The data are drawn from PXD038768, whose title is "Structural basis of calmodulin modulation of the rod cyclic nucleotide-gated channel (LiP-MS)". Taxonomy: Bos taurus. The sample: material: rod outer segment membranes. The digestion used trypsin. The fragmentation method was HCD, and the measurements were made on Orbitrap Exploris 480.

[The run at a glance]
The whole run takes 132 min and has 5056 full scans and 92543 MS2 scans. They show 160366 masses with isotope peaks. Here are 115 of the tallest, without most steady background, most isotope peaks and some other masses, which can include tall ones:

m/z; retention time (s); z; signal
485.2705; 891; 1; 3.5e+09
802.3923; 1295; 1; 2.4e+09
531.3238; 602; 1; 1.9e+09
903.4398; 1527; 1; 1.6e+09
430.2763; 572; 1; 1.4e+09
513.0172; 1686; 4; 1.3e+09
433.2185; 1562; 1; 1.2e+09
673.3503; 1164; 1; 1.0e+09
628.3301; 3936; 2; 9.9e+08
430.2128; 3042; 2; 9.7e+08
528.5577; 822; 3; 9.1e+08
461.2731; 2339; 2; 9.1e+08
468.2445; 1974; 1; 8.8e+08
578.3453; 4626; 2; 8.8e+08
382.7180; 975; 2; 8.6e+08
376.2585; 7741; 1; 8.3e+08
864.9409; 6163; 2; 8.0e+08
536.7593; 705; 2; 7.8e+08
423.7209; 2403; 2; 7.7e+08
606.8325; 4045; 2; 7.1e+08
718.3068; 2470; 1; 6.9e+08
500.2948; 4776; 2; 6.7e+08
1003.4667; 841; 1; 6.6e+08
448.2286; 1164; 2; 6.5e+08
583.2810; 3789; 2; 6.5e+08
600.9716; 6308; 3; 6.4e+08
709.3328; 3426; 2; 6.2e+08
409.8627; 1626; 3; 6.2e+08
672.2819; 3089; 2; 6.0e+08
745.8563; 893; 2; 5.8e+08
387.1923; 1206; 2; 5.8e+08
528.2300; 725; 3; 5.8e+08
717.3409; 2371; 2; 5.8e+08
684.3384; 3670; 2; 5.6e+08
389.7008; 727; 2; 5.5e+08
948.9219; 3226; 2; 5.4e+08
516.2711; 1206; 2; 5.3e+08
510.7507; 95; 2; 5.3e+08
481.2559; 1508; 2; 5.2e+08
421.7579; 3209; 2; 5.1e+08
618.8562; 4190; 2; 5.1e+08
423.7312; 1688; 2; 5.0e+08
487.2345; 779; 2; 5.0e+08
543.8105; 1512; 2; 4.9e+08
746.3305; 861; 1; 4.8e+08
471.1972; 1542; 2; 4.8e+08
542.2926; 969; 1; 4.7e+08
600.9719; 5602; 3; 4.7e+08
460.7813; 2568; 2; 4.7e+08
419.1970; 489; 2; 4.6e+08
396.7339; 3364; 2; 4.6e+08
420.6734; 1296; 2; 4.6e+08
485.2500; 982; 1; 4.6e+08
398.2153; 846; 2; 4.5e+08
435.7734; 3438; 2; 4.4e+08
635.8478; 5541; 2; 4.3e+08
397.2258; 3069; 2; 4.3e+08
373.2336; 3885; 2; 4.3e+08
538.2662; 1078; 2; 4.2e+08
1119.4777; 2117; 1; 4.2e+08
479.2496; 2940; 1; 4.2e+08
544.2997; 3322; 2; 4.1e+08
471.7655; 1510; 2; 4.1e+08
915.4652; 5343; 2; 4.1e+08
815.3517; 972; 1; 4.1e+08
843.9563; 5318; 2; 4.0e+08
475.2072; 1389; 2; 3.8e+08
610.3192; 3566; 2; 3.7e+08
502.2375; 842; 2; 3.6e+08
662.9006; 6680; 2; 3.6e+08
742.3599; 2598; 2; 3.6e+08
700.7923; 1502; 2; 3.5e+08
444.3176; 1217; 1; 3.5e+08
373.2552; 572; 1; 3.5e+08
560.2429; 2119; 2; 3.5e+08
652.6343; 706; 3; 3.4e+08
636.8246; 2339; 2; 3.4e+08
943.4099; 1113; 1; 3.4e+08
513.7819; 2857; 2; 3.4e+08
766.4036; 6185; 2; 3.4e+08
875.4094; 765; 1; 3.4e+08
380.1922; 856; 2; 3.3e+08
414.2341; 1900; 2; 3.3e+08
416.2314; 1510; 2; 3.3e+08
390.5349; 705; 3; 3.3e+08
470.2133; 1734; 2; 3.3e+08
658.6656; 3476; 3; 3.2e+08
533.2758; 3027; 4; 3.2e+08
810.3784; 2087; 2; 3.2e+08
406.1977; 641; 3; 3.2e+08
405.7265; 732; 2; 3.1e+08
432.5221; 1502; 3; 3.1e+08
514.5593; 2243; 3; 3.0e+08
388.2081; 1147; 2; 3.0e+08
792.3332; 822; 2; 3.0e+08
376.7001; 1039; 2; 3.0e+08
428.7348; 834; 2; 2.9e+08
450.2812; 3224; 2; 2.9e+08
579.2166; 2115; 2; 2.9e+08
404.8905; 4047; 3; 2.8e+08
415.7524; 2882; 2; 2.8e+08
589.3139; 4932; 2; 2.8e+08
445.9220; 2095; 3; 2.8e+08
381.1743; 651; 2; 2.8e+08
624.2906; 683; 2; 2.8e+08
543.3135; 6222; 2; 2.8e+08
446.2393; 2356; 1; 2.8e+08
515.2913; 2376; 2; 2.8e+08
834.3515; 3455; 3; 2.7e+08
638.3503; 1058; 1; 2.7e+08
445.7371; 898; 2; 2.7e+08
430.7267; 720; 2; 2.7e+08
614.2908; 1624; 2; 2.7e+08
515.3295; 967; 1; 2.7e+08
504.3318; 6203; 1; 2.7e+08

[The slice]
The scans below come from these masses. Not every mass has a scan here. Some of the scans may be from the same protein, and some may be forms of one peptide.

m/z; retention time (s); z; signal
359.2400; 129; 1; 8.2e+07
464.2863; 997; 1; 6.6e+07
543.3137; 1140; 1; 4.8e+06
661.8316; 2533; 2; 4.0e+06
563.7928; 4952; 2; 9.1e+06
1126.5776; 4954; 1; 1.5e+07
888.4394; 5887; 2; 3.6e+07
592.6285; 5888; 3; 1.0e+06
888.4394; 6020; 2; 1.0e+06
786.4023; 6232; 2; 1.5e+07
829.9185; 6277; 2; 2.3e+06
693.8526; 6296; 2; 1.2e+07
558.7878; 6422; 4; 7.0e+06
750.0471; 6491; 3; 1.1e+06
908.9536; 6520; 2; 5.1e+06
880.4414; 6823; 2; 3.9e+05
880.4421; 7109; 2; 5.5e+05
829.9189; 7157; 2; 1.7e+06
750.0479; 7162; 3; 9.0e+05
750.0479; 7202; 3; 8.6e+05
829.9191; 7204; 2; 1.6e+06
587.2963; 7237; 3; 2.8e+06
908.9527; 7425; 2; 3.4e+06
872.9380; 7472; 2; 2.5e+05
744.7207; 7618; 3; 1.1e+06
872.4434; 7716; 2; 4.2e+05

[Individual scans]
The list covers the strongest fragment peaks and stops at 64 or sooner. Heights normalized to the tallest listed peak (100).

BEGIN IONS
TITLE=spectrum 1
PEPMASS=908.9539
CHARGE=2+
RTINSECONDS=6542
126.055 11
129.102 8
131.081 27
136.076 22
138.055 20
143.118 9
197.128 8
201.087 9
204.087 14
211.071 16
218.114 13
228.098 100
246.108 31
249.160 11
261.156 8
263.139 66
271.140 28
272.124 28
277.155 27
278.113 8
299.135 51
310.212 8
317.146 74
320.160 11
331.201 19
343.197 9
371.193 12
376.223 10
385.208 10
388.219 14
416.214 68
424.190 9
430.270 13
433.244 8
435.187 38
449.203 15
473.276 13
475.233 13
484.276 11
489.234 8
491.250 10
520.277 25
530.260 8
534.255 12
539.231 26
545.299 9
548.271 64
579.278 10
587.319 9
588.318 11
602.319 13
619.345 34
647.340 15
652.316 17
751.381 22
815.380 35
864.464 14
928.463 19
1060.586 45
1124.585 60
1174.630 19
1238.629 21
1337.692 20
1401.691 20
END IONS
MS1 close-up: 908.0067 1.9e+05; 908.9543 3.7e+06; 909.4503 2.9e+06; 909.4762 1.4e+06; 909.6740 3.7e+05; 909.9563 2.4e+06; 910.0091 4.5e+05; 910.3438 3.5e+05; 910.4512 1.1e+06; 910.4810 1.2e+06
Possible identities:
1) [+57.0215]-TSAVYNPVIYIMM[+15.9949]NK	45%
2) [+57.0215]-TSAVYNPVIYIM[+15.9949]MNK	25%
From: Rhodopsin (RHO, P02699), if the peptide is right
Labelled peaks (top candidate):
mz,ion
129.102,y1-H2O
131.081,a1
136.076,Imm-Y
197.128,int(PV)
218.114,a2
228.098,b2-H2O
246.108,b2
249.160,int(IY-CO)
261.156,y2
263.139,int(VY)
277.155,int(IY)
278.113,int(YN)
299.135,b3-H2O
310.212,int(PVI)
317.146,b3
376.223,int(VIY)
388.219,a4
416.214,b4
473.276,int(PVIY)
475.233,y4-CH4SO
539.231,y4
579.278,b5
588.318,y5-CH4SO
652.316,y5
751.381,y6-CH4SO
815.380,y6
864.464,y7-CH4SO
928.463,y7
1060.586,y9-CH4SO
1124.585,y9
1174.630,y10-CH4SO
1238.629,y10
1337.692,y11-CH4SO
1401.691,y11

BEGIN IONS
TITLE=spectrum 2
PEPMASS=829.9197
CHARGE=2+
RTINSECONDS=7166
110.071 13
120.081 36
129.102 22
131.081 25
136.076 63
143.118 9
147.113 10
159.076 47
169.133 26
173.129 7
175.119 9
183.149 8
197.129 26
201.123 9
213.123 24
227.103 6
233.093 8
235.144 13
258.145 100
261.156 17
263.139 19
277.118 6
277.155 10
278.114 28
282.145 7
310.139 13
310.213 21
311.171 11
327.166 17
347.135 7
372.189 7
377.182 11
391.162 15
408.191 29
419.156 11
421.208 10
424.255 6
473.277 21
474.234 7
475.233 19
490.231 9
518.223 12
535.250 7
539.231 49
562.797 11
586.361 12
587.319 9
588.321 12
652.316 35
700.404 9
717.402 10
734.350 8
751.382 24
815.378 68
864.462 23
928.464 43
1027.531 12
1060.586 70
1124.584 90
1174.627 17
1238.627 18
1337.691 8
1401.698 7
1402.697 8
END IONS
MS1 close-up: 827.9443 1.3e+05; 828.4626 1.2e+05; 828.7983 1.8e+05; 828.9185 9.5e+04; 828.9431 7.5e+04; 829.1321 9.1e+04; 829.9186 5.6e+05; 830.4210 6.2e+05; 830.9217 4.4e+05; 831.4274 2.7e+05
Possible identities:
1) SAVYNPVIYIMM[+15.9949]NK	98%
From: Rhodopsin (RHO, P02699)
Labelled peaks:
mz,ion
129.102,y1-H2O
131.081,a2
136.076,Imm-Y
147.113,y1
159.076,b2
169.133,int(PV-CO)
197.129,int(PV)
235.144,int(VY-CO)
258.145,b3
261.156,y2
263.139,int(VY)
277.155,int(IY)
278.114,int(YN)
310.213,int(PVI)
311.171,int(NPV)
377.182,int(VYN)
391.162,y3-NH3
408.191,y3
421.208,b4
424.255,int(NPVI)
473.277,int(PVIY)
474.234,int(VYNP)
475.233,y4-CH4SO
518.223,b5-NH3
535.250,b5
539.231,y4
562.797,y9++
586.361,int(PVIYI)
588.321,y5-CH4SO
652.316,y5
717.402,int(PVIYIM)
751.382,y6-CH4SO
815.378,y6
864.462,y7-CH4SO
928.464,y7
1027.531,y8
1060.586,y9-CH4SO
1124.584,y9
1174.627,y10-CH4SO
1238.627,y10
1337.691,y11-CH4SO
1401.698,y11
1402.697,y11 M+1

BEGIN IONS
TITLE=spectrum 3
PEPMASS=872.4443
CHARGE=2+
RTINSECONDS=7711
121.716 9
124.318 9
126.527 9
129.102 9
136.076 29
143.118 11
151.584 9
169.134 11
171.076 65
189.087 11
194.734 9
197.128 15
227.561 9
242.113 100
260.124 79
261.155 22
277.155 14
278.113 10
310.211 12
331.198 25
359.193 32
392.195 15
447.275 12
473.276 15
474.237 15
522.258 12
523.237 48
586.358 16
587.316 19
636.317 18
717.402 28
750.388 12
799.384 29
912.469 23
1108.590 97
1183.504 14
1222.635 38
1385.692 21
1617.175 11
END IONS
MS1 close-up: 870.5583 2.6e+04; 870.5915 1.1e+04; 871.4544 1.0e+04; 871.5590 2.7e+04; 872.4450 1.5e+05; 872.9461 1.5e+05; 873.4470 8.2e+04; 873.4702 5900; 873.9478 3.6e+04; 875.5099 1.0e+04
Possible identities:
1) TSAVYNPVIYIMMNK	99%
From: Rhodopsin (RHO, P02699)
Labelled peaks:
mz,ion
129.102,y1-H2O
136.076,Imm-Y
169.134,int(PV-CO)
171.076,b2-H2O
189.087,b2
197.128,int(PV)
242.113,b3-H2O
260.124,b3
261.155,y2
277.155,int(IY)
278.113,int(YN)
310.211,int(PVI)
331.198,a4
359.193,b4
392.195,y3
473.276,int(PVIY)
474.237,int(VYNP)
522.258,b5
523.237,y4
586.358,int(PVIYI)
636.317,y5
717.402,int(PVIYIM)
799.384,y6
912.469,y7
1108.590,y9
1222.635,y10
1385.692,y11

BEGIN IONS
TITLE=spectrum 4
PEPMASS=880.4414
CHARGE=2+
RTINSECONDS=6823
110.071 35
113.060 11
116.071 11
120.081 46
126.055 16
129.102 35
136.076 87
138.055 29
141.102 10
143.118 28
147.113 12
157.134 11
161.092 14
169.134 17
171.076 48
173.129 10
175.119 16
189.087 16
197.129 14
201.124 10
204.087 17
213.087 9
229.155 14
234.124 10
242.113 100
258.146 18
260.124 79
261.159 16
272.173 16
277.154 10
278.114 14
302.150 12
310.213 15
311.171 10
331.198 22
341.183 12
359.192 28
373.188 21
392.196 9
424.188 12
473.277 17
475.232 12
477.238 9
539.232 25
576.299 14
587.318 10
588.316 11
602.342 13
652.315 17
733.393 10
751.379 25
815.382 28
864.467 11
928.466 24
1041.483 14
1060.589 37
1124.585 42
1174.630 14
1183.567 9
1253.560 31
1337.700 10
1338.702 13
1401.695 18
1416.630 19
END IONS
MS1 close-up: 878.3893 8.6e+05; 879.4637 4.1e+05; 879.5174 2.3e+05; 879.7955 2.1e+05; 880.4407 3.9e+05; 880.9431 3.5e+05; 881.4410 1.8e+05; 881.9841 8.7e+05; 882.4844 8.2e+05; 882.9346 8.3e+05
Relative to scan 3, this peptide measures about 15.99 Da heavier. The peaks in common include that scan's b2, b3, b4, y2 and y3. Shifted by that mass: that scan's y4 to 539.232, y5 to 652.315, y6 to 815.382, y7 to 928.466, y9 to 1124.585.
Possible identities:
1) TSAVYNPVIYIM[+15.9949]MNK	95%
From: Rhodopsin (RHO, P02699)
Labelled peaks:
mz,ion
129.102,y1-H2O
136.076,Imm-Y
147.113,y1
161.092,a2
169.134,int(PV-CO)
171.076,b2-H2O
189.087,b2
197.129,int(PV)
242.113,b3-H2O
258.146,int(SAV)
260.124,b3
261.159,y2
277.154,int(IY)
278.114,int(YN)
310.213,int(PVI)
311.171,int(NPV)
331.198,a4
341.183,b4-H2O
359.192,b4
392.196,y3
424.188,int(YIM[+15.9949])
473.277,int(PVIY)
475.232,y4-CH4SO
539.232,y4
588.316,y5-CH4SO
652.315,y5
733.393,int(PVIYIM[+15.9949])
751.379,y6-CH4SO
815.382,y6
864.467,y7-CH4SO
928.466,y7
1060.589,y9-CH4SO
1124.585,y9
1174.630,y10-CH4SO
1337.700,y11-CH4SO
1338.702,y11-CH4SO M+1
1401.695,y11

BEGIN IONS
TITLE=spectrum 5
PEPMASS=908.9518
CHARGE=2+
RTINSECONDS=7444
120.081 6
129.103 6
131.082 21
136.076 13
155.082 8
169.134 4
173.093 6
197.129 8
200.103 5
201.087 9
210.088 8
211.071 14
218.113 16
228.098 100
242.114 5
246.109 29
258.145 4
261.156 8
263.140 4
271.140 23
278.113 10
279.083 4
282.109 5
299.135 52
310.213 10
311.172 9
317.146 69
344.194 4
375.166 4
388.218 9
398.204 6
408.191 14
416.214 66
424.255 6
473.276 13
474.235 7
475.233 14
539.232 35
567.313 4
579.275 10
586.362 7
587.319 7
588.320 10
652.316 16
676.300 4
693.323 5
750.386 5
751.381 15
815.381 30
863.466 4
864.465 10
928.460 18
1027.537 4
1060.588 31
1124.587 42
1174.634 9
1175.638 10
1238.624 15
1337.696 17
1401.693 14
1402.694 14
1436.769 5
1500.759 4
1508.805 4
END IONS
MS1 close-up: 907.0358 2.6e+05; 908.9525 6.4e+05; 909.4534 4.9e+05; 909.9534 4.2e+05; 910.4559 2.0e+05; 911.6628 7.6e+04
Relative to scan 4, this peptide measures about 57.02 Da heavier. The peaks in common include that scan's y2, y4, y5, y6, y7, y9 and y11. Moved by the same mass: scan 4's b2 to 246.109, b3 to 317.146, b4 to 416.214.
Possible identities:
1) [+57.0215]-TSAVYNPVIYIMM[+15.9949]NK	70%
From: Rhodopsin (RHO, P02699), if the peptide is right
Labelled peaks:
mz,ion
129.103,y1-H2O
131.082,a1
136.076,Imm-Y
169.134,int(PV-CO)
197.129,int(PV)
218.113,a2
228.098,b2-H2O
246.109,b2
258.145,int(SAV)
261.156,y2
263.140,int(VY)
278.113,int(YN)
279.083,int(MM[+15.9949])
299.135,b3-H2O
310.213,int(PVI)
311.172,int(NPV)
317.146,b3
344.194,y3-CH4SO
375.166,int(YNP)
388.218,a4
398.204,b4-H2O
408.191,y3
416.214,b4
424.255,int(NPVI)
473.276,int(PVIY)
474.235,int(VYNP)
475.233,y4-CH4SO
539.232,y4
579.275,b5
586.362,int(PVIYI)
588.320,y5-CH4SO
652.316,y5
676.300,b6-NH3
693.323,b6
751.381,y6-CH4SO
815.381,y6
864.465,y7-CH4SO
928.460,y7
1027.537,y8
1060.588,y9-CH4SO
1124.587,y9
1174.634,y10-CH4SO
1175.638,y10-CH4SO M+1
1238.624,y10
1337.696,y11-CH4SO
1401.693,y11
1402.694,y11 M+1
1436.769,y12-CH4SO
1500.759,y12

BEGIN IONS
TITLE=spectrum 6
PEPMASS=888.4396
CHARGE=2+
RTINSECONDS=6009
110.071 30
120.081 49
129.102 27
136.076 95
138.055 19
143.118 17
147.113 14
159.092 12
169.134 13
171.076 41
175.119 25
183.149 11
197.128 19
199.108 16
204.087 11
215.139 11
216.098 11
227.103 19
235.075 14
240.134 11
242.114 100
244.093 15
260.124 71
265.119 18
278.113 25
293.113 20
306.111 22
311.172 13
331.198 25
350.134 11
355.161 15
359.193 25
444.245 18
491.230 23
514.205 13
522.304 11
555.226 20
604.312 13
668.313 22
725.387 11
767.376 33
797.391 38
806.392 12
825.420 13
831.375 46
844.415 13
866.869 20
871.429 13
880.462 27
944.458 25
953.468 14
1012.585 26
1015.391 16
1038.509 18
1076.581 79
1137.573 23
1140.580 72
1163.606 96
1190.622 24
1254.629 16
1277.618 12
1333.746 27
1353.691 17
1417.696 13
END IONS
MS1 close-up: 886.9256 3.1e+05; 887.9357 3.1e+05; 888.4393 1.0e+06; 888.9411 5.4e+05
Relative to scan 4, this peptide measures about 16.00 Da heavier. Shared peaks include that scan's b3, b4 and y1. Shifted by that mass: scan 4's y4 to 555.226, y5 to 668.313, y6 to 831.375, y7 to 944.458, y9 to 1140.580.
Possible identities:
1) TSAVYNPVIYIM[+15.9949]M[+15.9949]NK	99%
From: Rhodopsin (RHO, P02699)
Labelled peaks:
mz,ion
129.102,y1-H2O
136.076,Imm-Y
147.113,y1
171.076,b2-H2O
242.114,b3-H2O
260.124,b3
311.172,int(NPV)
331.198,a4
359.193,b4
491.230,y4-CH4SO
555.226,y4
604.312,y5-CH4SO
668.313,y5
767.376,y6-CH4SO
831.375,y6
880.462,y7-CH4SO
944.458,y7
1076.581,y9-CH4SO
1140.580,y9
1190.622,y10-CH4SO
1254.629,y10
1353.691,y11-CH4SO
1417.696,y11

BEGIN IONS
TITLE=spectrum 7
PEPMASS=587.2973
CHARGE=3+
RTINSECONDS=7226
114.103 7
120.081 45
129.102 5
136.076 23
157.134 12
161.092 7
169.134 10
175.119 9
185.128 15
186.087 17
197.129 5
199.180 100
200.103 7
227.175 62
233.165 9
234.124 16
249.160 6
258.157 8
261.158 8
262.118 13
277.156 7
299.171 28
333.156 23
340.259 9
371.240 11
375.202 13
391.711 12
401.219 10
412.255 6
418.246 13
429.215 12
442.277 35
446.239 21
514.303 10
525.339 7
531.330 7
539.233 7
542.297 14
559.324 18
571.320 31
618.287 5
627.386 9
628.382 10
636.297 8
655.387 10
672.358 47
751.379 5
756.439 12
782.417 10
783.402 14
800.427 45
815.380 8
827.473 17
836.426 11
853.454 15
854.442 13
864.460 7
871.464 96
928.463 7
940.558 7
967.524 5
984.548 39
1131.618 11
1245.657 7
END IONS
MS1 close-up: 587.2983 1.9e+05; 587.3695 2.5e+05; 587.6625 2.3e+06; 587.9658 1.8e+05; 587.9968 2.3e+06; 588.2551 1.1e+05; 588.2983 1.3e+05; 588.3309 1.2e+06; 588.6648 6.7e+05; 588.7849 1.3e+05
The same neutral mass as scan 4, at another charge, but 7 min later. A modification may sit on another residue here, which would move the fragments between the two sites. The peaks in common include scan 4's y2, y4, y6 and y7.
Possible identities:
1) TSAVYNPVIYIMM[+15.9949]NK	50%
2) TSAVYNPVIYIM[+15.9949]MNK	40%
From: Rhodopsin (RHO, P02699)
Labelled peaks (top candidate):
mz,ion
129.102,y1-H2O
136.076,Imm-Y
161.092,a2
261.158,y2
539.233,y4
618.287,b6-H2O
636.297,b6
751.379,y6-CH4SO
815.380,y6
864.460,y7-CH4SO
928.463,y7

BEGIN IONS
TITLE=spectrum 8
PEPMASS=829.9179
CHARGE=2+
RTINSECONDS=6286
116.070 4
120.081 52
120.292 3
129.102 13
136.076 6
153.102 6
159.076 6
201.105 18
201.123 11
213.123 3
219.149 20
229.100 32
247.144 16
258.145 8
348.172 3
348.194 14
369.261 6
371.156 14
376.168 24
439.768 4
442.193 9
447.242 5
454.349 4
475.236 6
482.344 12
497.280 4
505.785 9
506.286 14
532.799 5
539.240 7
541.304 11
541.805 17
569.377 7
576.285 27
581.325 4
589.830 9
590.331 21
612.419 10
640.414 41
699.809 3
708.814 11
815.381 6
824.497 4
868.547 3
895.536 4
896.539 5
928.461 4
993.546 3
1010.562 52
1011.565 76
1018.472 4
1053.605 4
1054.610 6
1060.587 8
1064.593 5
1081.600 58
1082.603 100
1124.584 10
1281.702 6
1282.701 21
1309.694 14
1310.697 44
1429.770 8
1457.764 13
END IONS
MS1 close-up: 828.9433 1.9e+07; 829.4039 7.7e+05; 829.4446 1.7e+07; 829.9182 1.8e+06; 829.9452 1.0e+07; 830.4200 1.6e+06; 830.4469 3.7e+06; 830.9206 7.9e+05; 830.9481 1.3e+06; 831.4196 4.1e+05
Possible identities:
1) SAVYNPVIYIM[+15.9949]MNK	35%
2) SAVYNPVIYIMM[+15.9949]NK	30%
From: Rhodopsin (RHO, P02699), if the peptide is right
Labelled peaks (top candidate):
mz,ion
129.102,y1-H2O
136.076,Imm-Y
159.076,b2
258.145,b3
475.236,y4-CH4SO
815.381,y6
928.461,y7
1060.587,y9-CH4SO
1124.584,y9

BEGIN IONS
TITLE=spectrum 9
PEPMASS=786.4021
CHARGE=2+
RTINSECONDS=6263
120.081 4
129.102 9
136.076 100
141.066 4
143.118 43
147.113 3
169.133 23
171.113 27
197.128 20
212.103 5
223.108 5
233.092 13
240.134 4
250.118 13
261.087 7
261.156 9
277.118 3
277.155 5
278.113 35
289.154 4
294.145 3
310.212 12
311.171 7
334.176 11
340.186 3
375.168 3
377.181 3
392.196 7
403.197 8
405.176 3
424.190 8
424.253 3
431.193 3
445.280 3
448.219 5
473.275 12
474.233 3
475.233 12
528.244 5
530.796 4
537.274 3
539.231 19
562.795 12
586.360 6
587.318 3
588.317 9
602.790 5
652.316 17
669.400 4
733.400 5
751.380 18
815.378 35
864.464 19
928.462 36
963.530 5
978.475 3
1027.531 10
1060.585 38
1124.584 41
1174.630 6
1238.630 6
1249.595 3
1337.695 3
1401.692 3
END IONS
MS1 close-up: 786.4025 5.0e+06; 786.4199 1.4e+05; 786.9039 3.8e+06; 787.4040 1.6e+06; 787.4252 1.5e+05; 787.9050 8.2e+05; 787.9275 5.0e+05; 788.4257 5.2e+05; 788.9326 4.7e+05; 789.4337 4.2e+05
Compared with scan 2, the neutral mass is about 87.04 Da lighter. Shared peaks include that scan's y5, y6, y7, y8, y9, y9++, y10 and y11. Moved by the same mass: scan 2's b3 to 171.113 (b2 here), b4 to 334.176 (b3 here), b5 to 448.219 (b4 here).
Possible identities:
1) AVYNPVIYIM[+15.9949]MNK	98%
From: Rhodopsin (RHO, P02699)
Labelled peaks:
mz,ion
129.102,y1-H2O
136.076,Imm-Y
143.118,a2
147.113,y1
169.133,int(PV-CO)
171.113,b2
197.128,int(PV)
212.103,int(NP)
250.118,int(YN-CO)
261.156,y2
277.155,int(IY)
278.113,int(YN)
310.212,int(PVI)
311.171,int(NPV)
334.176,b3
375.168,y3-NH3
377.181,int(VYN)
392.196,y3
424.190,int(YIM[+15.9949])
424.253,int(NPVI)
431.193,b4-NH3
448.219,b4
473.275,int(PVIY)
474.233,int(VYNP)
475.233,y4-CH4SO
528.244,b5-NH3
530.796,y9-CH4SO++
537.274,int(IYIM[+15.9949])
539.231,y4
562.795,y9++
586.360,int(PVIYI)
588.317,y5-CH4SO
652.316,y5
733.400,int(PVIYIM[+15.9949])
751.380,y6-CH4SO
815.378,y6
864.464,y7-CH4SO
928.462,y7
963.530,y8-CH4SO
1027.531,y8
1060.585,y9-CH4SO
1124.584,y9
1174.630,y10-CH4SO
1238.630,y10
1337.695,y11-CH4SO
1401.692,y11

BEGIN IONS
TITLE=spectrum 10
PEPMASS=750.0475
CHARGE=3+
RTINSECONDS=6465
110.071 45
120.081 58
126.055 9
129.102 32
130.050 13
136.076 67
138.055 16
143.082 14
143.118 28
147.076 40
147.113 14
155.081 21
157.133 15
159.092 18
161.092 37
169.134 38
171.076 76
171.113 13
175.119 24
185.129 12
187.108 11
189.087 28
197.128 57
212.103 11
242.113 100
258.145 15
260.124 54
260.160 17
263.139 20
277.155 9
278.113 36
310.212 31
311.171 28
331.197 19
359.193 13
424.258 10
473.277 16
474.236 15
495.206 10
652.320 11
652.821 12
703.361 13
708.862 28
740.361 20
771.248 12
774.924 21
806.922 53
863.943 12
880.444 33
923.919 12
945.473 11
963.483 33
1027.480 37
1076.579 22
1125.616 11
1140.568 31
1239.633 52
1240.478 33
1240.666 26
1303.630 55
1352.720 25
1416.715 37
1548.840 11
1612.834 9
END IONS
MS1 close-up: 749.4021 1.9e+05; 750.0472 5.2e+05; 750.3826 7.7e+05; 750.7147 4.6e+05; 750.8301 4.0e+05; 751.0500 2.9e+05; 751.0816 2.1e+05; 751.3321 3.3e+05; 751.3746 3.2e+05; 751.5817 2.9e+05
Possible identities:
1) TSAVYNPVIYIM[+15.9949]MNK[+57.0215]QFR	40%
2) TSAVYNPVIYIM[+15.9949]M[+57.0215]NKQFR	25%
From: Rhodopsin (RHO, P02699), if the peptide is right
Labelled peaks (top candidate):
mz,ion
120.081,Imm-F
136.076,Imm-Y
143.118,int(AV-CO)
161.092,a2
169.134,int(PV-CO)
171.076,b2-H2O
171.113,int(AV)
175.119,y1
189.087,b2
197.128,int(PV)
212.103,int(NP)
242.113,b3-H2O
258.145,int(SAV)
260.124,b3
263.139,int(VY)
277.155,int(IY)
278.113,int(YN)
310.212,int(PVI)
311.171,int(NPV)
331.197,a4
359.193,b4
424.258,int(NPVI)
473.277,int(PVIY)
474.236,int(VYNP)
652.320,y9++
652.821,y9++ M+1
708.862,y10++
774.924,y12-CH4SO++
806.922,y12++
863.943,y13++
880.444,y6
945.473,y14++
963.483,y7-CH4SO
1027.480,y7
1140.568,y8
1239.633,y9-CH4SO
1303.630,y9
1352.720,y10-CH4SO
1416.715,y10
1548.840,y12-CH4SO
1612.834,y12

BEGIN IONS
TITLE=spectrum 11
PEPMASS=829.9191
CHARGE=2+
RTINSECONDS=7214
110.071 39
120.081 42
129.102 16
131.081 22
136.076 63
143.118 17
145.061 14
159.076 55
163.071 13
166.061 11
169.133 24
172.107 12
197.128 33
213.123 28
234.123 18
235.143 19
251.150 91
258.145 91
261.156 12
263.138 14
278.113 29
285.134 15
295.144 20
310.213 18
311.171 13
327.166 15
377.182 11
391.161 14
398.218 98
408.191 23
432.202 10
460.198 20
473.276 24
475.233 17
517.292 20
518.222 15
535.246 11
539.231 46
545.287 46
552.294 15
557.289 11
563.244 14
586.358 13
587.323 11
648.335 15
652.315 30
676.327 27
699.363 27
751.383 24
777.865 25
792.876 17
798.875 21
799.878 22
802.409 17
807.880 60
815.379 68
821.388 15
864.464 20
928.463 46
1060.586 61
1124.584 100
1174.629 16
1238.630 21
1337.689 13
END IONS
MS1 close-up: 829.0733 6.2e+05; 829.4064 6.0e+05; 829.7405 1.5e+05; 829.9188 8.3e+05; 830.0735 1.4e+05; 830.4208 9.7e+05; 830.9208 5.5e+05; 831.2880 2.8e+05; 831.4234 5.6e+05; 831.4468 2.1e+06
The same precursor as scan 2. Shared peaks include scan 2's y2, y3, y4, y5, y6, y7, y9 and y10.
Possible identities:
1) SAVYNPVIYIMM[+15.9949]NK	98%
From: Rhodopsin (RHO, P02699)
Labelled peaks:
mz,ion
129.102,y1-H2O
131.081,a2
136.076,Imm-Y
159.076,b2
258.145,b3
261.156,y2
310.213,int(PVI)
311.171,int(NPV)
377.182,int(VYN)
391.161,y3-NH3
408.191,y3
473.276,int(PVIY)
475.233,y4-CH4SO
518.222,b5-NH3
535.246,b5
539.231,y4
586.358,int(PVIYI)
652.315,y5
751.383,y6-CH4SO
815.379,y6
864.464,y7-CH4SO
928.463,y7
1060.586,y9-CH4SO
1124.584,y9
1174.629,y10-CH4SO
1238.630,y10
1337.689,y11-CH4SO

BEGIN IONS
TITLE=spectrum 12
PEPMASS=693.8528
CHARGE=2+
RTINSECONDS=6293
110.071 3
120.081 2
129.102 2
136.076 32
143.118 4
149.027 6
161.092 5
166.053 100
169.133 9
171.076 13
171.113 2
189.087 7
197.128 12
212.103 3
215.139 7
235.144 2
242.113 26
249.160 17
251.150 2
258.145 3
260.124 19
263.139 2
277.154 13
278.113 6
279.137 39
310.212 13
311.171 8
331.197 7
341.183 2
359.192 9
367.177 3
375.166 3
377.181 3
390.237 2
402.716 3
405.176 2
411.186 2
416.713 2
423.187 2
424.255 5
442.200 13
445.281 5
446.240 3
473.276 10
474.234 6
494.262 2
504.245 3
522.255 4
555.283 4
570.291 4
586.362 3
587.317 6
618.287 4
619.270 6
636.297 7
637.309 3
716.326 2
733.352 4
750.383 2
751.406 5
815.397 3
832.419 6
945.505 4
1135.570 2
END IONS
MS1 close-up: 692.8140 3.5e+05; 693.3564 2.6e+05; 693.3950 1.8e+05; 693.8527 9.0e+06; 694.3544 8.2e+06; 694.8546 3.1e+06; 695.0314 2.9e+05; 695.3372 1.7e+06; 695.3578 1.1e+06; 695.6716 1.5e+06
Compared with scan 4, this peptide measures about 373.18 Da lighter. The peaks in common include scan 4's b2, b3 and b4. Shifted by that mass: scan 4's y4 to 166.053 (y1 here), y5 to 279.137 (y2 here), y6 to 442.200 (y3 here), y7 to 555.283 (y4 here), y9 to 751.406 (y6 here).
Possible identities:
1) TSAVYNPVIYIM[+15.9949]	99%
From: Rhodopsin (RHO, P02699)
Labelled peaks:
mz,ion
136.076,Imm-Y
143.118,int(AV-CO)
161.092,a2
166.053,y1
169.133,int(PV-CO)
171.076,b2-H2O
171.113,int(AV)
189.087,b2
197.128,int(PV)
212.103,int(NP)
215.139,y2-CH4SO
235.144,int(VY-CO)
242.113,b3-H2O
249.160,int(IY-CO)
258.145,int(SAV)
260.124,b3
263.139,int(VY)
277.154,int(IY)
278.113,int(YN)
279.137,y2
310.212,int(PVI)
311.171,int(NPV)
331.197,a4
341.183,b4-H2O
359.192,b4
375.166,int(YNP)
377.181,int(VYN)
390.237,int(IYI)
424.255,int(NPVI)
442.200,y3
473.276,int(PVIY)
474.234,int(VYNP)
494.262,a5
504.245,b5-H2O
522.255,b5
555.283,y4
586.362,int(PVIYI)
618.287,b6-H2O
619.270,b6-NH3
636.297,b6
716.326,b7-NH3
733.352,b7
751.406,y6
815.397,b8-NH3
832.419,b8
945.505,b9

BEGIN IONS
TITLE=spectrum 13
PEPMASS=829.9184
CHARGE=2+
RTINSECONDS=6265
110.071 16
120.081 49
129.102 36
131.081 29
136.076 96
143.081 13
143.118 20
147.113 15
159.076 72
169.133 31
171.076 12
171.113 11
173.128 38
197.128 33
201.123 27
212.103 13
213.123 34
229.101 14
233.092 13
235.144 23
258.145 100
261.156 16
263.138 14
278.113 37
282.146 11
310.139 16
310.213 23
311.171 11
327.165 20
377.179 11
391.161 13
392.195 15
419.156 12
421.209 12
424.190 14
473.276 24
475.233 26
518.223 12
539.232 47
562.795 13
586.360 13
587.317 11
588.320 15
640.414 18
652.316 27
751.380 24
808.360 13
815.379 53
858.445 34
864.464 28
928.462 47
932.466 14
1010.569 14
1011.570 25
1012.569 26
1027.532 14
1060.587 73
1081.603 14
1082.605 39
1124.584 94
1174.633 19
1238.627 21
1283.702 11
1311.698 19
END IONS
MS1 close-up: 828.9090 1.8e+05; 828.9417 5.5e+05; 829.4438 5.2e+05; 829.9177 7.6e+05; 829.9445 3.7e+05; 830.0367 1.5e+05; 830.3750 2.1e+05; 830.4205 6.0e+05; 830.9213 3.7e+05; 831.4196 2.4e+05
Same precursor as scan 11, but 16 min earlier. A modification may sit on another residue here, which would move the fragments between the two sites. The peaks in common include that scan's b3, y2, y4, y5, y6, y7, y9 and y10.
Possible identities:
1) SAVYNPVIYIM[+15.9949]MNK	90%
2) SAVYNPVIYIMM[+15.9949]NK	5%
From: Rhodopsin (RHO, P02699)
Labelled peaks (top candidate):
mz,ion
129.102,y1-H2O
131.081,a2
136.076,Imm-Y
147.113,y1
159.076,b2
258.145,b3
261.156,y2
310.213,int(PVI)
311.171,int(NPV)
377.179,int(VYN)
392.195,y3
421.209,b4
424.190,int(YIM[+15.9949])
473.276,int(PVIY)
475.233,y4-CH4SO
518.223,b5-NH3
539.232,y4
562.795,y9++
586.360,int(PVIYI)
588.320,y5-CH4SO
652.316,y5
751.380,y6-CH4SO
815.379,y6
864.464,y7-CH4SO
928.462,y7
1027.532,y8
1060.587,y9-CH4SO
1124.584,y9
1174.633,y10-CH4SO
1238.627,y10

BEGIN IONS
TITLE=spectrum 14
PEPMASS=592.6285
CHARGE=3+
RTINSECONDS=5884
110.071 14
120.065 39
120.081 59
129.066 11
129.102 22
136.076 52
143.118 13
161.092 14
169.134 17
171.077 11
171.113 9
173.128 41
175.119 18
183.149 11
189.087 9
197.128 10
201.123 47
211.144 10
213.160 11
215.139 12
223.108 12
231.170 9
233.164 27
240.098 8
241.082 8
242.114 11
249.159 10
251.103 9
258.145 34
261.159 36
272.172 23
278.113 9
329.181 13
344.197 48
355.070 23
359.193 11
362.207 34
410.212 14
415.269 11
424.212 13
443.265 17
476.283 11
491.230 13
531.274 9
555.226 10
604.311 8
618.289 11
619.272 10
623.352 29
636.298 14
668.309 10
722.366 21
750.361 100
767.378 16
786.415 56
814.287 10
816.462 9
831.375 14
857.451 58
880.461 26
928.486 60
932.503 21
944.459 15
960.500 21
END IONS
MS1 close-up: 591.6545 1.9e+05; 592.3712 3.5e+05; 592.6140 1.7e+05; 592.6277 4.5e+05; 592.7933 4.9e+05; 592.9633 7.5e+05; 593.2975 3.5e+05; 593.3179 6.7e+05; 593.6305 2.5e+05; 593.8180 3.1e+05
Same neutral mass as scan 6, in a different charge state, but 2 min earlier. Shared peaks include scan 6's b4, y4, y5, y6 and y7.
Possible identities:
1) TSAVYNPVIYIM[+15.9949]M[+15.9949]NK	99%
From: Rhodopsin (RHO, P02699)
Labelled peaks:
mz,ion
129.102,y1-H2O
136.076,Imm-Y
161.092,a2
171.077,b2-H2O
189.087,b2
242.114,b3-H2O
359.193,b4
491.230,y4-CH4SO
555.226,y4
604.311,y5-CH4SO
618.289,b6-H2O
619.272,b6-NH3
636.298,b6
668.309,y5
750.361,y12-NH3++
767.378,y6-CH4SO
831.375,y6
880.461,y7-CH4SO
928.486,b9-NH3
944.459,y7
Another precursor seems to contribute: SGLAAYFTLSR/2 at m/z 593.32, with y1 175.119, b3 258.145, b4 329.181, y4 476.283, y5 623.352, y6 786.415, y7 857.451

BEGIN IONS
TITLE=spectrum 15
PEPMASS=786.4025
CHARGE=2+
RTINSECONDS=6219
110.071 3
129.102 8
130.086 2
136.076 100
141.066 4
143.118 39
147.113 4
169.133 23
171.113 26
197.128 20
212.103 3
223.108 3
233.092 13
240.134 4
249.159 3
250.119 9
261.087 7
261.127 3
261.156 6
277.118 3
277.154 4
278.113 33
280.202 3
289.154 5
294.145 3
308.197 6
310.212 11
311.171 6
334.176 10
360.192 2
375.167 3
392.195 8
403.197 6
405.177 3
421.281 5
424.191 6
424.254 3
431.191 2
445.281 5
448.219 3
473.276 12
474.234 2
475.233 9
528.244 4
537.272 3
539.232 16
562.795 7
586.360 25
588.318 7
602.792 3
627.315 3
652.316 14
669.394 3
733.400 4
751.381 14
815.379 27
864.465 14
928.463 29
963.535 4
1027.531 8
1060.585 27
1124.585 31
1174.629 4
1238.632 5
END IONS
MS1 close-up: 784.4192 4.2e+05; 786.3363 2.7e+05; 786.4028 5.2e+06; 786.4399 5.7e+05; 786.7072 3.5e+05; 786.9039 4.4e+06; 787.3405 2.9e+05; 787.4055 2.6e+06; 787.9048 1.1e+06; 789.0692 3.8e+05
Same precursor as scan 9. Recurring here: that scan's y4, y5, y6, y7, y8, y9, y9++ and y10.
Possible identities:
1) AVYNPVIYIM[+15.9949]MNK	98%
From: Rhodopsin (RHO, P02699)
Labelled peaks:
mz,ion
129.102,y1-H2O
130.086,y1-NH3
136.076,Imm-Y
143.118,a2
147.113,y1
169.133,int(PV-CO)
171.113,b2
197.128,int(PV)
212.103,int(NP)
249.159,int(IY-CO)
250.119,int(YN-CO)
261.127,int(IM[+15.9949])
261.156,y2
277.154,int(IY)
278.113,int(YN)
310.212,int(PVI)
311.171,int(NPV)
334.176,b3
375.167,y3-NH3
392.195,y3
424.191,int(YIM[+15.9949])
424.254,int(NPVI)
431.191,b4-NH3
448.219,b4
473.276,int(PVIY)
474.234,int(VYNP)
475.233,y4-CH4SO
528.244,b5-NH3
537.272,int(IYIM[+15.9949])
539.232,y4
562.795,y9++
586.360,int(PVIYI)
588.318,y5-CH4SO
627.315,b6-NH3
652.316,y5
733.400,int(PVIYIM[+15.9949])
751.381,y6-CH4SO
815.379,y6
864.465,y7-CH4SO
928.463,y7
963.535,y8-CH4SO
1027.531,y8
1060.585,y9-CH4SO
1124.585,y9
1174.629,y10-CH4SO
1238.632,y10

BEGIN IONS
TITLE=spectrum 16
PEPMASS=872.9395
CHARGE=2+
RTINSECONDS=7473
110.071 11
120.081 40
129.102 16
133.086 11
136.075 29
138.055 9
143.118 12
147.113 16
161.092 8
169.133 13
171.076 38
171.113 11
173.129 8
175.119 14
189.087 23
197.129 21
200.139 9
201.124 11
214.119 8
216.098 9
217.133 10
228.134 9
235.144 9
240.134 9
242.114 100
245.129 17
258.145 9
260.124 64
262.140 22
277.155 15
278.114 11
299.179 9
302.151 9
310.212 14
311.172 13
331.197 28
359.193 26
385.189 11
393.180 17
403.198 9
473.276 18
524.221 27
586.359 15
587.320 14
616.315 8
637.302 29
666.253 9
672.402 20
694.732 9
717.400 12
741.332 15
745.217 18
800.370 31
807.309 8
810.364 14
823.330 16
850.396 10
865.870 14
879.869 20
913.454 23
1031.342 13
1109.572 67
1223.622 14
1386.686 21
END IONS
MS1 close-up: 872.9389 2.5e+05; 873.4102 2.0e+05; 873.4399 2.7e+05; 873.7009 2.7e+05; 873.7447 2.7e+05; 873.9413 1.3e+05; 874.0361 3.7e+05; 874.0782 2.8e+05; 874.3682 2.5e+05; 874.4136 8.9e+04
Compared with scan 3, this peptide measures about 0.99 Da heavier. Shared peaks include scan 3's b2, b3 and b4. Shifted by that mass: scan 3's y2 to 262.140, y3 to 393.180, y4 to 524.221, y5 to 637.302, y6 to 800.370.
Possible identities:
1) TSAVYNPVIYIMMN[+0.9840]K	99%
From: Rhodopsin (RHO, P02699)
Labelled peaks:
mz,ion
129.102,y1-H2O
136.075,Imm-Y
143.118,int(AV-CO)
147.113,y1
161.092,a2
169.133,int(PV-CO)
171.076,b2-H2O
171.113,int(AV)
189.087,b2
197.129,int(PV)
240.134,int(SAV-H2O)
242.114,b3-H2O
258.145,int(SAV)
260.124,b3
262.140,y2
277.155,int(IY)
278.114,int(YN)
310.212,int(PVI)
311.172,int(NPV)
331.197,a4
359.193,b4
393.180,y3
473.276,int(PVIY)
524.221,y4
586.359,int(PVIYI)
637.302,y5
717.400,int(PVIYIM)
800.370,y6
913.454,y7
1109.572,y9
1223.622,y10
1386.686,y11

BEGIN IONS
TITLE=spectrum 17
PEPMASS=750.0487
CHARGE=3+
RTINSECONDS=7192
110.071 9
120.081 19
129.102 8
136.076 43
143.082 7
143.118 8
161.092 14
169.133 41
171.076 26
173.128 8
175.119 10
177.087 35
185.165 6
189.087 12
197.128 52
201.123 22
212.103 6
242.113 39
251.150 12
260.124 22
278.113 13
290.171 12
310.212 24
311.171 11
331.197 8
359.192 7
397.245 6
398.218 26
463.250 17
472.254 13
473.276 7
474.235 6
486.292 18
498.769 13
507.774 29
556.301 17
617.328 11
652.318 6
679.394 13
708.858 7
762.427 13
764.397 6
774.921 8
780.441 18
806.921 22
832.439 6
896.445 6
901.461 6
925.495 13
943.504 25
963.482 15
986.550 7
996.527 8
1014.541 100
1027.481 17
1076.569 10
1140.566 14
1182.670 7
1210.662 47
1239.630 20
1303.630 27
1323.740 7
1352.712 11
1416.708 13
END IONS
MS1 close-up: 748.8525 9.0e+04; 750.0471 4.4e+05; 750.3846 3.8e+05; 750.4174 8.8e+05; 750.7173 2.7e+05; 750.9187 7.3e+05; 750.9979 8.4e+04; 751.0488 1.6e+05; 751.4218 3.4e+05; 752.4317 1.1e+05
Against scan 6, the neutral mass is about 472.26 Da heavier. The peaks in common include that scan's b3 and b4. Shifted by that mass: scan 6's y4 to 1027.481 (y7 here), y5 to 1140.566 (y8 here), y6 to 1303.630 (y9 here), y7 to 1416.708 (y10 here).
Possible identities:
1) TSAVYNPVIYIMM[+15.9949]NK[+57.0215]QFR	65%
From: Rhodopsin (RHO, P02699), if the peptide is right
Labelled peaks:
mz,ion
120.081,Imm-F
136.076,Imm-Y
161.092,a2
171.076,b2-H2O
175.119,y1
189.087,b2
242.113,b3-H2O
260.124,b3
310.212,int(PVI)
311.171,int(NPV)
331.197,a4
359.192,b4
473.276,int(PVIY)
474.235,int(VYNP)
652.318,y9++
708.858,y10++
774.921,y12-CH4SO++
806.921,y12++
832.439,y6-CH4SO
896.445,y6
963.482,y7-CH4SO
1027.481,y7
1076.569,y8-CH4SO
1140.566,y8
1239.630,y9-CH4SO
1303.630,y9
1352.712,y10-CH4SO
1416.708,y10

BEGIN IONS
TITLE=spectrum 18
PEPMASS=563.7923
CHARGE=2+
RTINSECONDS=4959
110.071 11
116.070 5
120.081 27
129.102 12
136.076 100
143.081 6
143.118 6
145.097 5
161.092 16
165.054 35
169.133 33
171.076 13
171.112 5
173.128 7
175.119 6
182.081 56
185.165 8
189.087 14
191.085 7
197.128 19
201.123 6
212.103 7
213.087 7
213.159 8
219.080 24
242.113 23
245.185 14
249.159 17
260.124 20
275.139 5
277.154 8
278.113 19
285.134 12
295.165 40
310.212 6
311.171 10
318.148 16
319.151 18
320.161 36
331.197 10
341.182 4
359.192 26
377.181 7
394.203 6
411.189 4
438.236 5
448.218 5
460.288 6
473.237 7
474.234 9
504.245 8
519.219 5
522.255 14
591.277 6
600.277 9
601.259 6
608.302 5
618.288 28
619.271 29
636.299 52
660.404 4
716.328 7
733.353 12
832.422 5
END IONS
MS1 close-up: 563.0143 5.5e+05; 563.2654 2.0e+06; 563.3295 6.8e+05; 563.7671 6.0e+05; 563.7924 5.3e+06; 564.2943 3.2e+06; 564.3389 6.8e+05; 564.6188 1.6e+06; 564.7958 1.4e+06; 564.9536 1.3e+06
Relative to scan 3, the neutral mass is about 617.30 Da lighter. Shared peaks include scan 3's b2, b3, b4 and b5. Shifted by that mass: that scan's y6 to 182.081 (y1 here), y7 to 295.165 (y2 here).
Possible identities:
1) TSAVYNPVIY	99%
From: Rhodopsin (RHO, P02699)
Labelled peaks:
mz,ion
136.076,Imm-Y
143.118,int(AV-CO)
161.092,a2
169.133,int(PV-CO)
171.076,b2-H2O
171.112,int(AV)
182.081,y1
185.165,int(VI-CO)
189.087,b2
197.128,int(PV)
212.103,int(NP)
213.159,int(VI)
242.113,b3-H2O
260.124,b3
277.154,y2-H2O
278.113,int(YN)
295.165,y2
310.212,int(PVI)
311.171,int(NPV)
331.197,a4
341.182,b4-H2O
359.192,b4
377.181,int(VYN)
448.218,int(AVYN)
474.234,int(VYNP)
504.245,b5-H2O
522.255,b5
608.302,a6
618.288,b6-H2O
619.271,b6-NH3
636.299,b6
716.328,b7-NH3
733.353,b7
832.422,b8

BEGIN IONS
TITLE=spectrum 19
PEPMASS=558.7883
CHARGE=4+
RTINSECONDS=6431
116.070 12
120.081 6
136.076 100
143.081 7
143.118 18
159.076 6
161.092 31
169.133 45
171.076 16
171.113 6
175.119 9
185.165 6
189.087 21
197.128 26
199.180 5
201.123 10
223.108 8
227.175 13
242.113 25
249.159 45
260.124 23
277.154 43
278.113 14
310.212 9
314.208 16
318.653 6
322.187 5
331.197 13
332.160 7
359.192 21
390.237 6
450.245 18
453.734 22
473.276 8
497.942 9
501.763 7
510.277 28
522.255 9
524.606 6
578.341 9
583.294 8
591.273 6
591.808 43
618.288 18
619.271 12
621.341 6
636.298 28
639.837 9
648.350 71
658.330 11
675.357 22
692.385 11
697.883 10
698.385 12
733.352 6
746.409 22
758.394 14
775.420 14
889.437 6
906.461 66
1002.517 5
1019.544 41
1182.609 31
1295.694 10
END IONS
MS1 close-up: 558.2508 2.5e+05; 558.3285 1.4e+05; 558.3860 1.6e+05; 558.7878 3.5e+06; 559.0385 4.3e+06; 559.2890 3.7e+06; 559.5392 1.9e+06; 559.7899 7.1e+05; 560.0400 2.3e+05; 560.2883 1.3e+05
Possible identities: no confident match

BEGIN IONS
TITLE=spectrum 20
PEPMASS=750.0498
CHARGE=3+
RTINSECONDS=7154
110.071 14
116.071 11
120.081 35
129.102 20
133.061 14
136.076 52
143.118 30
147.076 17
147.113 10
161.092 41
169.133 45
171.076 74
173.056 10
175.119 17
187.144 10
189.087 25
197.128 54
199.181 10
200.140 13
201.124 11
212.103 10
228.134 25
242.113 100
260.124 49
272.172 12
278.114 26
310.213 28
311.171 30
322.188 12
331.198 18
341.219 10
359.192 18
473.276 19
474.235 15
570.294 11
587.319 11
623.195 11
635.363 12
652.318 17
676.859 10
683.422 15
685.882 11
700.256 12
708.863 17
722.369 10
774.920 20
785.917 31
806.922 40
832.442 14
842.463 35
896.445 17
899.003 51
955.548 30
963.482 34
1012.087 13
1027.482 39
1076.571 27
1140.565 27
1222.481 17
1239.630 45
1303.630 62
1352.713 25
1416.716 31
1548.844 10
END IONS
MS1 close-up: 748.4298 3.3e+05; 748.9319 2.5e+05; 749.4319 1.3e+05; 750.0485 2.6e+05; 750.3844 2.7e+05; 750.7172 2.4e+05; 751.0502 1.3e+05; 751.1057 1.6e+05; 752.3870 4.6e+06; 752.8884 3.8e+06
Against scan 6, the neutral mass is about 472.26 Da heavier. The peaks in common include that scan's b3 and b4. Shifted by that mass: that scan's y4 to 1027.482 (y7 here), y5 to 1140.565 (y8 here), y6 to 1303.630 (y9 here), y7 to 1416.716 (y10 here).
Possible identities:
1) TSAVYNPVIYIMM[+15.9949]NK[+57.0215]QFR	70%
From: Rhodopsin (RHO, P02699), if the peptide is right
Labelled peaks:
mz,ion
120.081,Imm-F
136.076,Imm-Y
161.092,a2
169.133,int(PV-CO)
171.076,b2-H2O
175.119,y1
189.087,b2
197.128,int(PV)
212.103,int(NP)
242.113,b3-H2O
260.124,b3
278.114,int(YN)
310.213,int(PVI)
311.171,int(NPV)
322.188,y2
331.198,a4
359.192,b4
473.276,int(PVIY)
474.235,int(VYNP)
635.363,y4
652.318,y9++
676.859,y10-CH4SO++
708.863,y10++
774.920,y12-CH4SO++
806.922,y12++
832.442,y6-CH4SO
896.445,y6
963.482,y7-CH4SO
1027.482,y7
1076.571,y8-CH4SO
1140.565,y8
1239.630,y9-CH4SO
1303.630,y9
1352.713,y10-CH4SO
1416.716,y10
1548.844,y12-CH4SO

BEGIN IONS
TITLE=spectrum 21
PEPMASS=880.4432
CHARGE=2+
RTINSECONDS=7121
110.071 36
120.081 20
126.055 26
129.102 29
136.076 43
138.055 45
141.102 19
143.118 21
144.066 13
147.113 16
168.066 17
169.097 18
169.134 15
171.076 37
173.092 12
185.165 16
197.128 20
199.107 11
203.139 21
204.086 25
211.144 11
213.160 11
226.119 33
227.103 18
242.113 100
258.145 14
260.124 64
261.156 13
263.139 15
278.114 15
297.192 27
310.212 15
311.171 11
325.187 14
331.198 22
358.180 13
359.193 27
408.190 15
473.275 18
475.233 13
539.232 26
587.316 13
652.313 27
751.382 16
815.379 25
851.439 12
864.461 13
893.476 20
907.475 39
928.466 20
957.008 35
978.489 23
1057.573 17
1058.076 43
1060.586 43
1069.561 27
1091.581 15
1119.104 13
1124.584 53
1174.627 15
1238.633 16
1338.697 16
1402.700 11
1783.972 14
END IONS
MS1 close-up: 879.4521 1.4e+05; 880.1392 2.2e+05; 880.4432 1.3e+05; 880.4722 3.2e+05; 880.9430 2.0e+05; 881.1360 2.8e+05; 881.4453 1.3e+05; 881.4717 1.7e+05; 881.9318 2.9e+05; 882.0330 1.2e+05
The same precursor as scan 4, but 5 min later. A modification may sit on another residue here, which would move the fragments between the two sites. Recurring here: that scan's b4, y1, y2, y4, y5, y6, y7 and y9.
Possible identities:
1) TSAVYNPVIYIMM[+15.9949]NK	95%
From: Rhodopsin (RHO, P02699)
Labelled peaks:
mz,ion
129.102,y1-H2O
136.076,Imm-Y
147.113,y1
171.076,b2-H2O
242.113,b3-H2O
258.145,int(SAV)
260.124,b3
261.156,y2
310.212,int(PVI)
311.171,int(NPV)
331.198,a4
359.193,b4
408.190,y3
473.275,int(PVIY)
475.233,y4-CH4SO
539.232,y4
652.313,y5
751.382,y6-CH4SO
815.379,y6
864.461,y7-CH4SO
928.466,y7
1060.586,y9-CH4SO
1124.584,y9
1174.627,y10-CH4SO
1238.633,y10

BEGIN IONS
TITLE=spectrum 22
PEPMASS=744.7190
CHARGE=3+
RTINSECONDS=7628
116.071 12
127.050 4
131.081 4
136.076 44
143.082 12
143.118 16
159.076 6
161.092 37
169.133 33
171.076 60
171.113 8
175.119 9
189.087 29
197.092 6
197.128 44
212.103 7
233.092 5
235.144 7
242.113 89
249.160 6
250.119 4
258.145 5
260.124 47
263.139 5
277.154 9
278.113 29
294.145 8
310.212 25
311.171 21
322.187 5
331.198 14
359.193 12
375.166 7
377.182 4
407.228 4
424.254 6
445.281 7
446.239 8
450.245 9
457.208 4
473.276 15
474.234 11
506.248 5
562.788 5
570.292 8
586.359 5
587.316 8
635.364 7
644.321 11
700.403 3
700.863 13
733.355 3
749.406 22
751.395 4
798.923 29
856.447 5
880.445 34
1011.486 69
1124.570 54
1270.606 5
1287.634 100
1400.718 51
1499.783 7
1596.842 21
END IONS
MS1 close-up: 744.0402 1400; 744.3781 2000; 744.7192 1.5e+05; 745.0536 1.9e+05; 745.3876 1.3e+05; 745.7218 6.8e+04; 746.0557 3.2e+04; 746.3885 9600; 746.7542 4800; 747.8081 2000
Compared with scan 3, the neutral mass is about 488.26 Da heavier. The peaks in common include scan 3's b2, b3 and b4. Shifted by that mass: that scan's y2 to 749.406 (y5 here), y3 to 880.445 (y6 here), y4 to 1011.486 (y7 here), y5 to 1124.570 (y8 here), y6 to 1287.634 (y9 here).
Possible identities:
1) TSAVYNPVIYIMMNK[+57.0215]QFR	90%
From: Rhodopsin (RHO, P02699)
Labelled peaks:
mz,ion
131.081,int(SA-CO)
136.076,Imm-Y
143.118,int(AV-CO)
159.076,int(SA)
161.092,a2
169.133,int(PV-CO)
171.076,b2-H2O
171.113,int(AV)
175.119,y1
189.087,b2
197.128,int(PV)
212.103,int(NP)
235.144,int(VY-CO)
242.113,b3-H2O
249.160,int(IY-CO)
250.119,int(YN-CO)
258.145,int(SAV)
260.124,b3
263.139,int(VY)
277.154,int(IY)
278.113,int(YN)
310.212,int(PVI)
311.171,int(NPV)
322.187,y2
331.198,a4
359.193,b4
375.166,int(YNP)
377.182,int(VYN)
424.254,int(NPVI)
450.245,y3
473.276,int(PVIY)
474.234,int(VYNP)
506.248,y7++
562.788,y8++
586.359,int(PVIYI)
635.364,y4
644.321,y9++
700.863,y10++
733.355,b7
749.406,y5
798.923,y12++
880.445,y6
1011.486,y7
1124.570,y8
1270.606,y9-NH3
1287.634,y9
1400.718,y10
1499.783,y11
1596.842,y12

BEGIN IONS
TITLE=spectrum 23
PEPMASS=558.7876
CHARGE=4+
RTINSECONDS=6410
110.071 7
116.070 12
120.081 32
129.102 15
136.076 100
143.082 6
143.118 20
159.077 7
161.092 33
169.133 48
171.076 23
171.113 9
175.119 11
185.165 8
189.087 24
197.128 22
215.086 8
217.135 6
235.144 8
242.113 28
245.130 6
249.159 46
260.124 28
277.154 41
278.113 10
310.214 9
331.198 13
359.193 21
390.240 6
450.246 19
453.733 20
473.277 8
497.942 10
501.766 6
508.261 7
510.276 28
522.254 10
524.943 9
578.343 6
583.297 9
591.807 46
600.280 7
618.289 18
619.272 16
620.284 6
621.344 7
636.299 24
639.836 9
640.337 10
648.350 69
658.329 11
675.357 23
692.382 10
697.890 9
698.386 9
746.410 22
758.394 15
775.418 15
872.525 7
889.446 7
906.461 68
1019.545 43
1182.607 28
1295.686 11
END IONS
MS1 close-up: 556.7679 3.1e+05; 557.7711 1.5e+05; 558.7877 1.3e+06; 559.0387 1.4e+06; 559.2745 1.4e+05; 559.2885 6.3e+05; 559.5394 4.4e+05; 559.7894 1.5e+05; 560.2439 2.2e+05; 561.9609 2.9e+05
Possible identities: no peptide assigned

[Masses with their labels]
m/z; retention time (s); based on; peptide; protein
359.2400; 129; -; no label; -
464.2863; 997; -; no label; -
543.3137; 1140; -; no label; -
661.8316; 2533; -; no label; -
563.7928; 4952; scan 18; TSAVYNPVIY; RHO
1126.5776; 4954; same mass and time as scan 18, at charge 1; TSAVYNPVIY; RHO
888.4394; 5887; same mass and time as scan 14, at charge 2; TSAVYNPVIYIM[+15.9949]M[+15.9949]NK; RHO
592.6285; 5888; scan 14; TSAVYNPVIYIM[+15.9949]M[+15.9949]NK; RHO
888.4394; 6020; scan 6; TSAVYNPVIYIM[+15.9949]M[+15.9949]NK; RHO
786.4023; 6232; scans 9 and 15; AVYNPVIYIM[+15.9949]MNK; RHO
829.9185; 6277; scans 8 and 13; SAVYNPVIYIM[+15.9949]MNK (site uncertain); RHO
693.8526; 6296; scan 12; TSAVYNPVIYIM[+15.9949]; RHO
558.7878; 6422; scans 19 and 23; no label; -
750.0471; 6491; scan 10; TSAVYNPVIYIM[+15.9949]MNK[+57.0215]QFR (only a guess); RHO, if the peptide is right
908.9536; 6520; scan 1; [+57.0215]-TSAVYNPVIYIMM[+15.9949]NK (only a guess); RHO, if the peptide is right
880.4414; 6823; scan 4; TSAVYNPVIYIM[+15.9949]MNK; RHO
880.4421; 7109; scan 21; TSAVYNPVIYIMM[+15.9949]NK; RHO
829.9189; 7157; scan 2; SAVYNPVIYIMM[+15.9949]NK; RHO
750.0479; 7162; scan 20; TSAVYNPVIYIMM[+15.9949]NK[+57.0215]QFR (uncertain); RHO, if the peptide is right
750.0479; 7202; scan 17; TSAVYNPVIYIMM[+15.9949]NK[+57.0215]QFR (uncertain); RHO, if the peptide is right
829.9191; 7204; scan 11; SAVYNPVIYIMM[+15.9949]NK; RHO
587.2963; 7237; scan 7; TSAVYNPVIYIMM[+15.9949]NK (site uncertain); RHO
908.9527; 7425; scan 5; [+57.0215]-TSAVYNPVIYIMM[+15.9949]NK (uncertain); RHO, if the peptide is right
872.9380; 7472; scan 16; TSAVYNPVIYIMMN[+0.9840]K; RHO
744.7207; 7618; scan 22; TSAVYNPVIYIMMNK[+57.0215]QFR; RHO
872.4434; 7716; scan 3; TSAVYNPVIYIMMNK; RHO

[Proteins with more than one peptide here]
- Scans 2, 3, 4, 6, 7, 9, 11, 12, 13, 14, 15, 16, 18, 21 and 22: 6 peptides of Rhodopsin (RHO, P02699). These scans cover residues 297-314 of its 348 residues. Scans 1, 5, 8, 10, 17 and 20 may belong here too.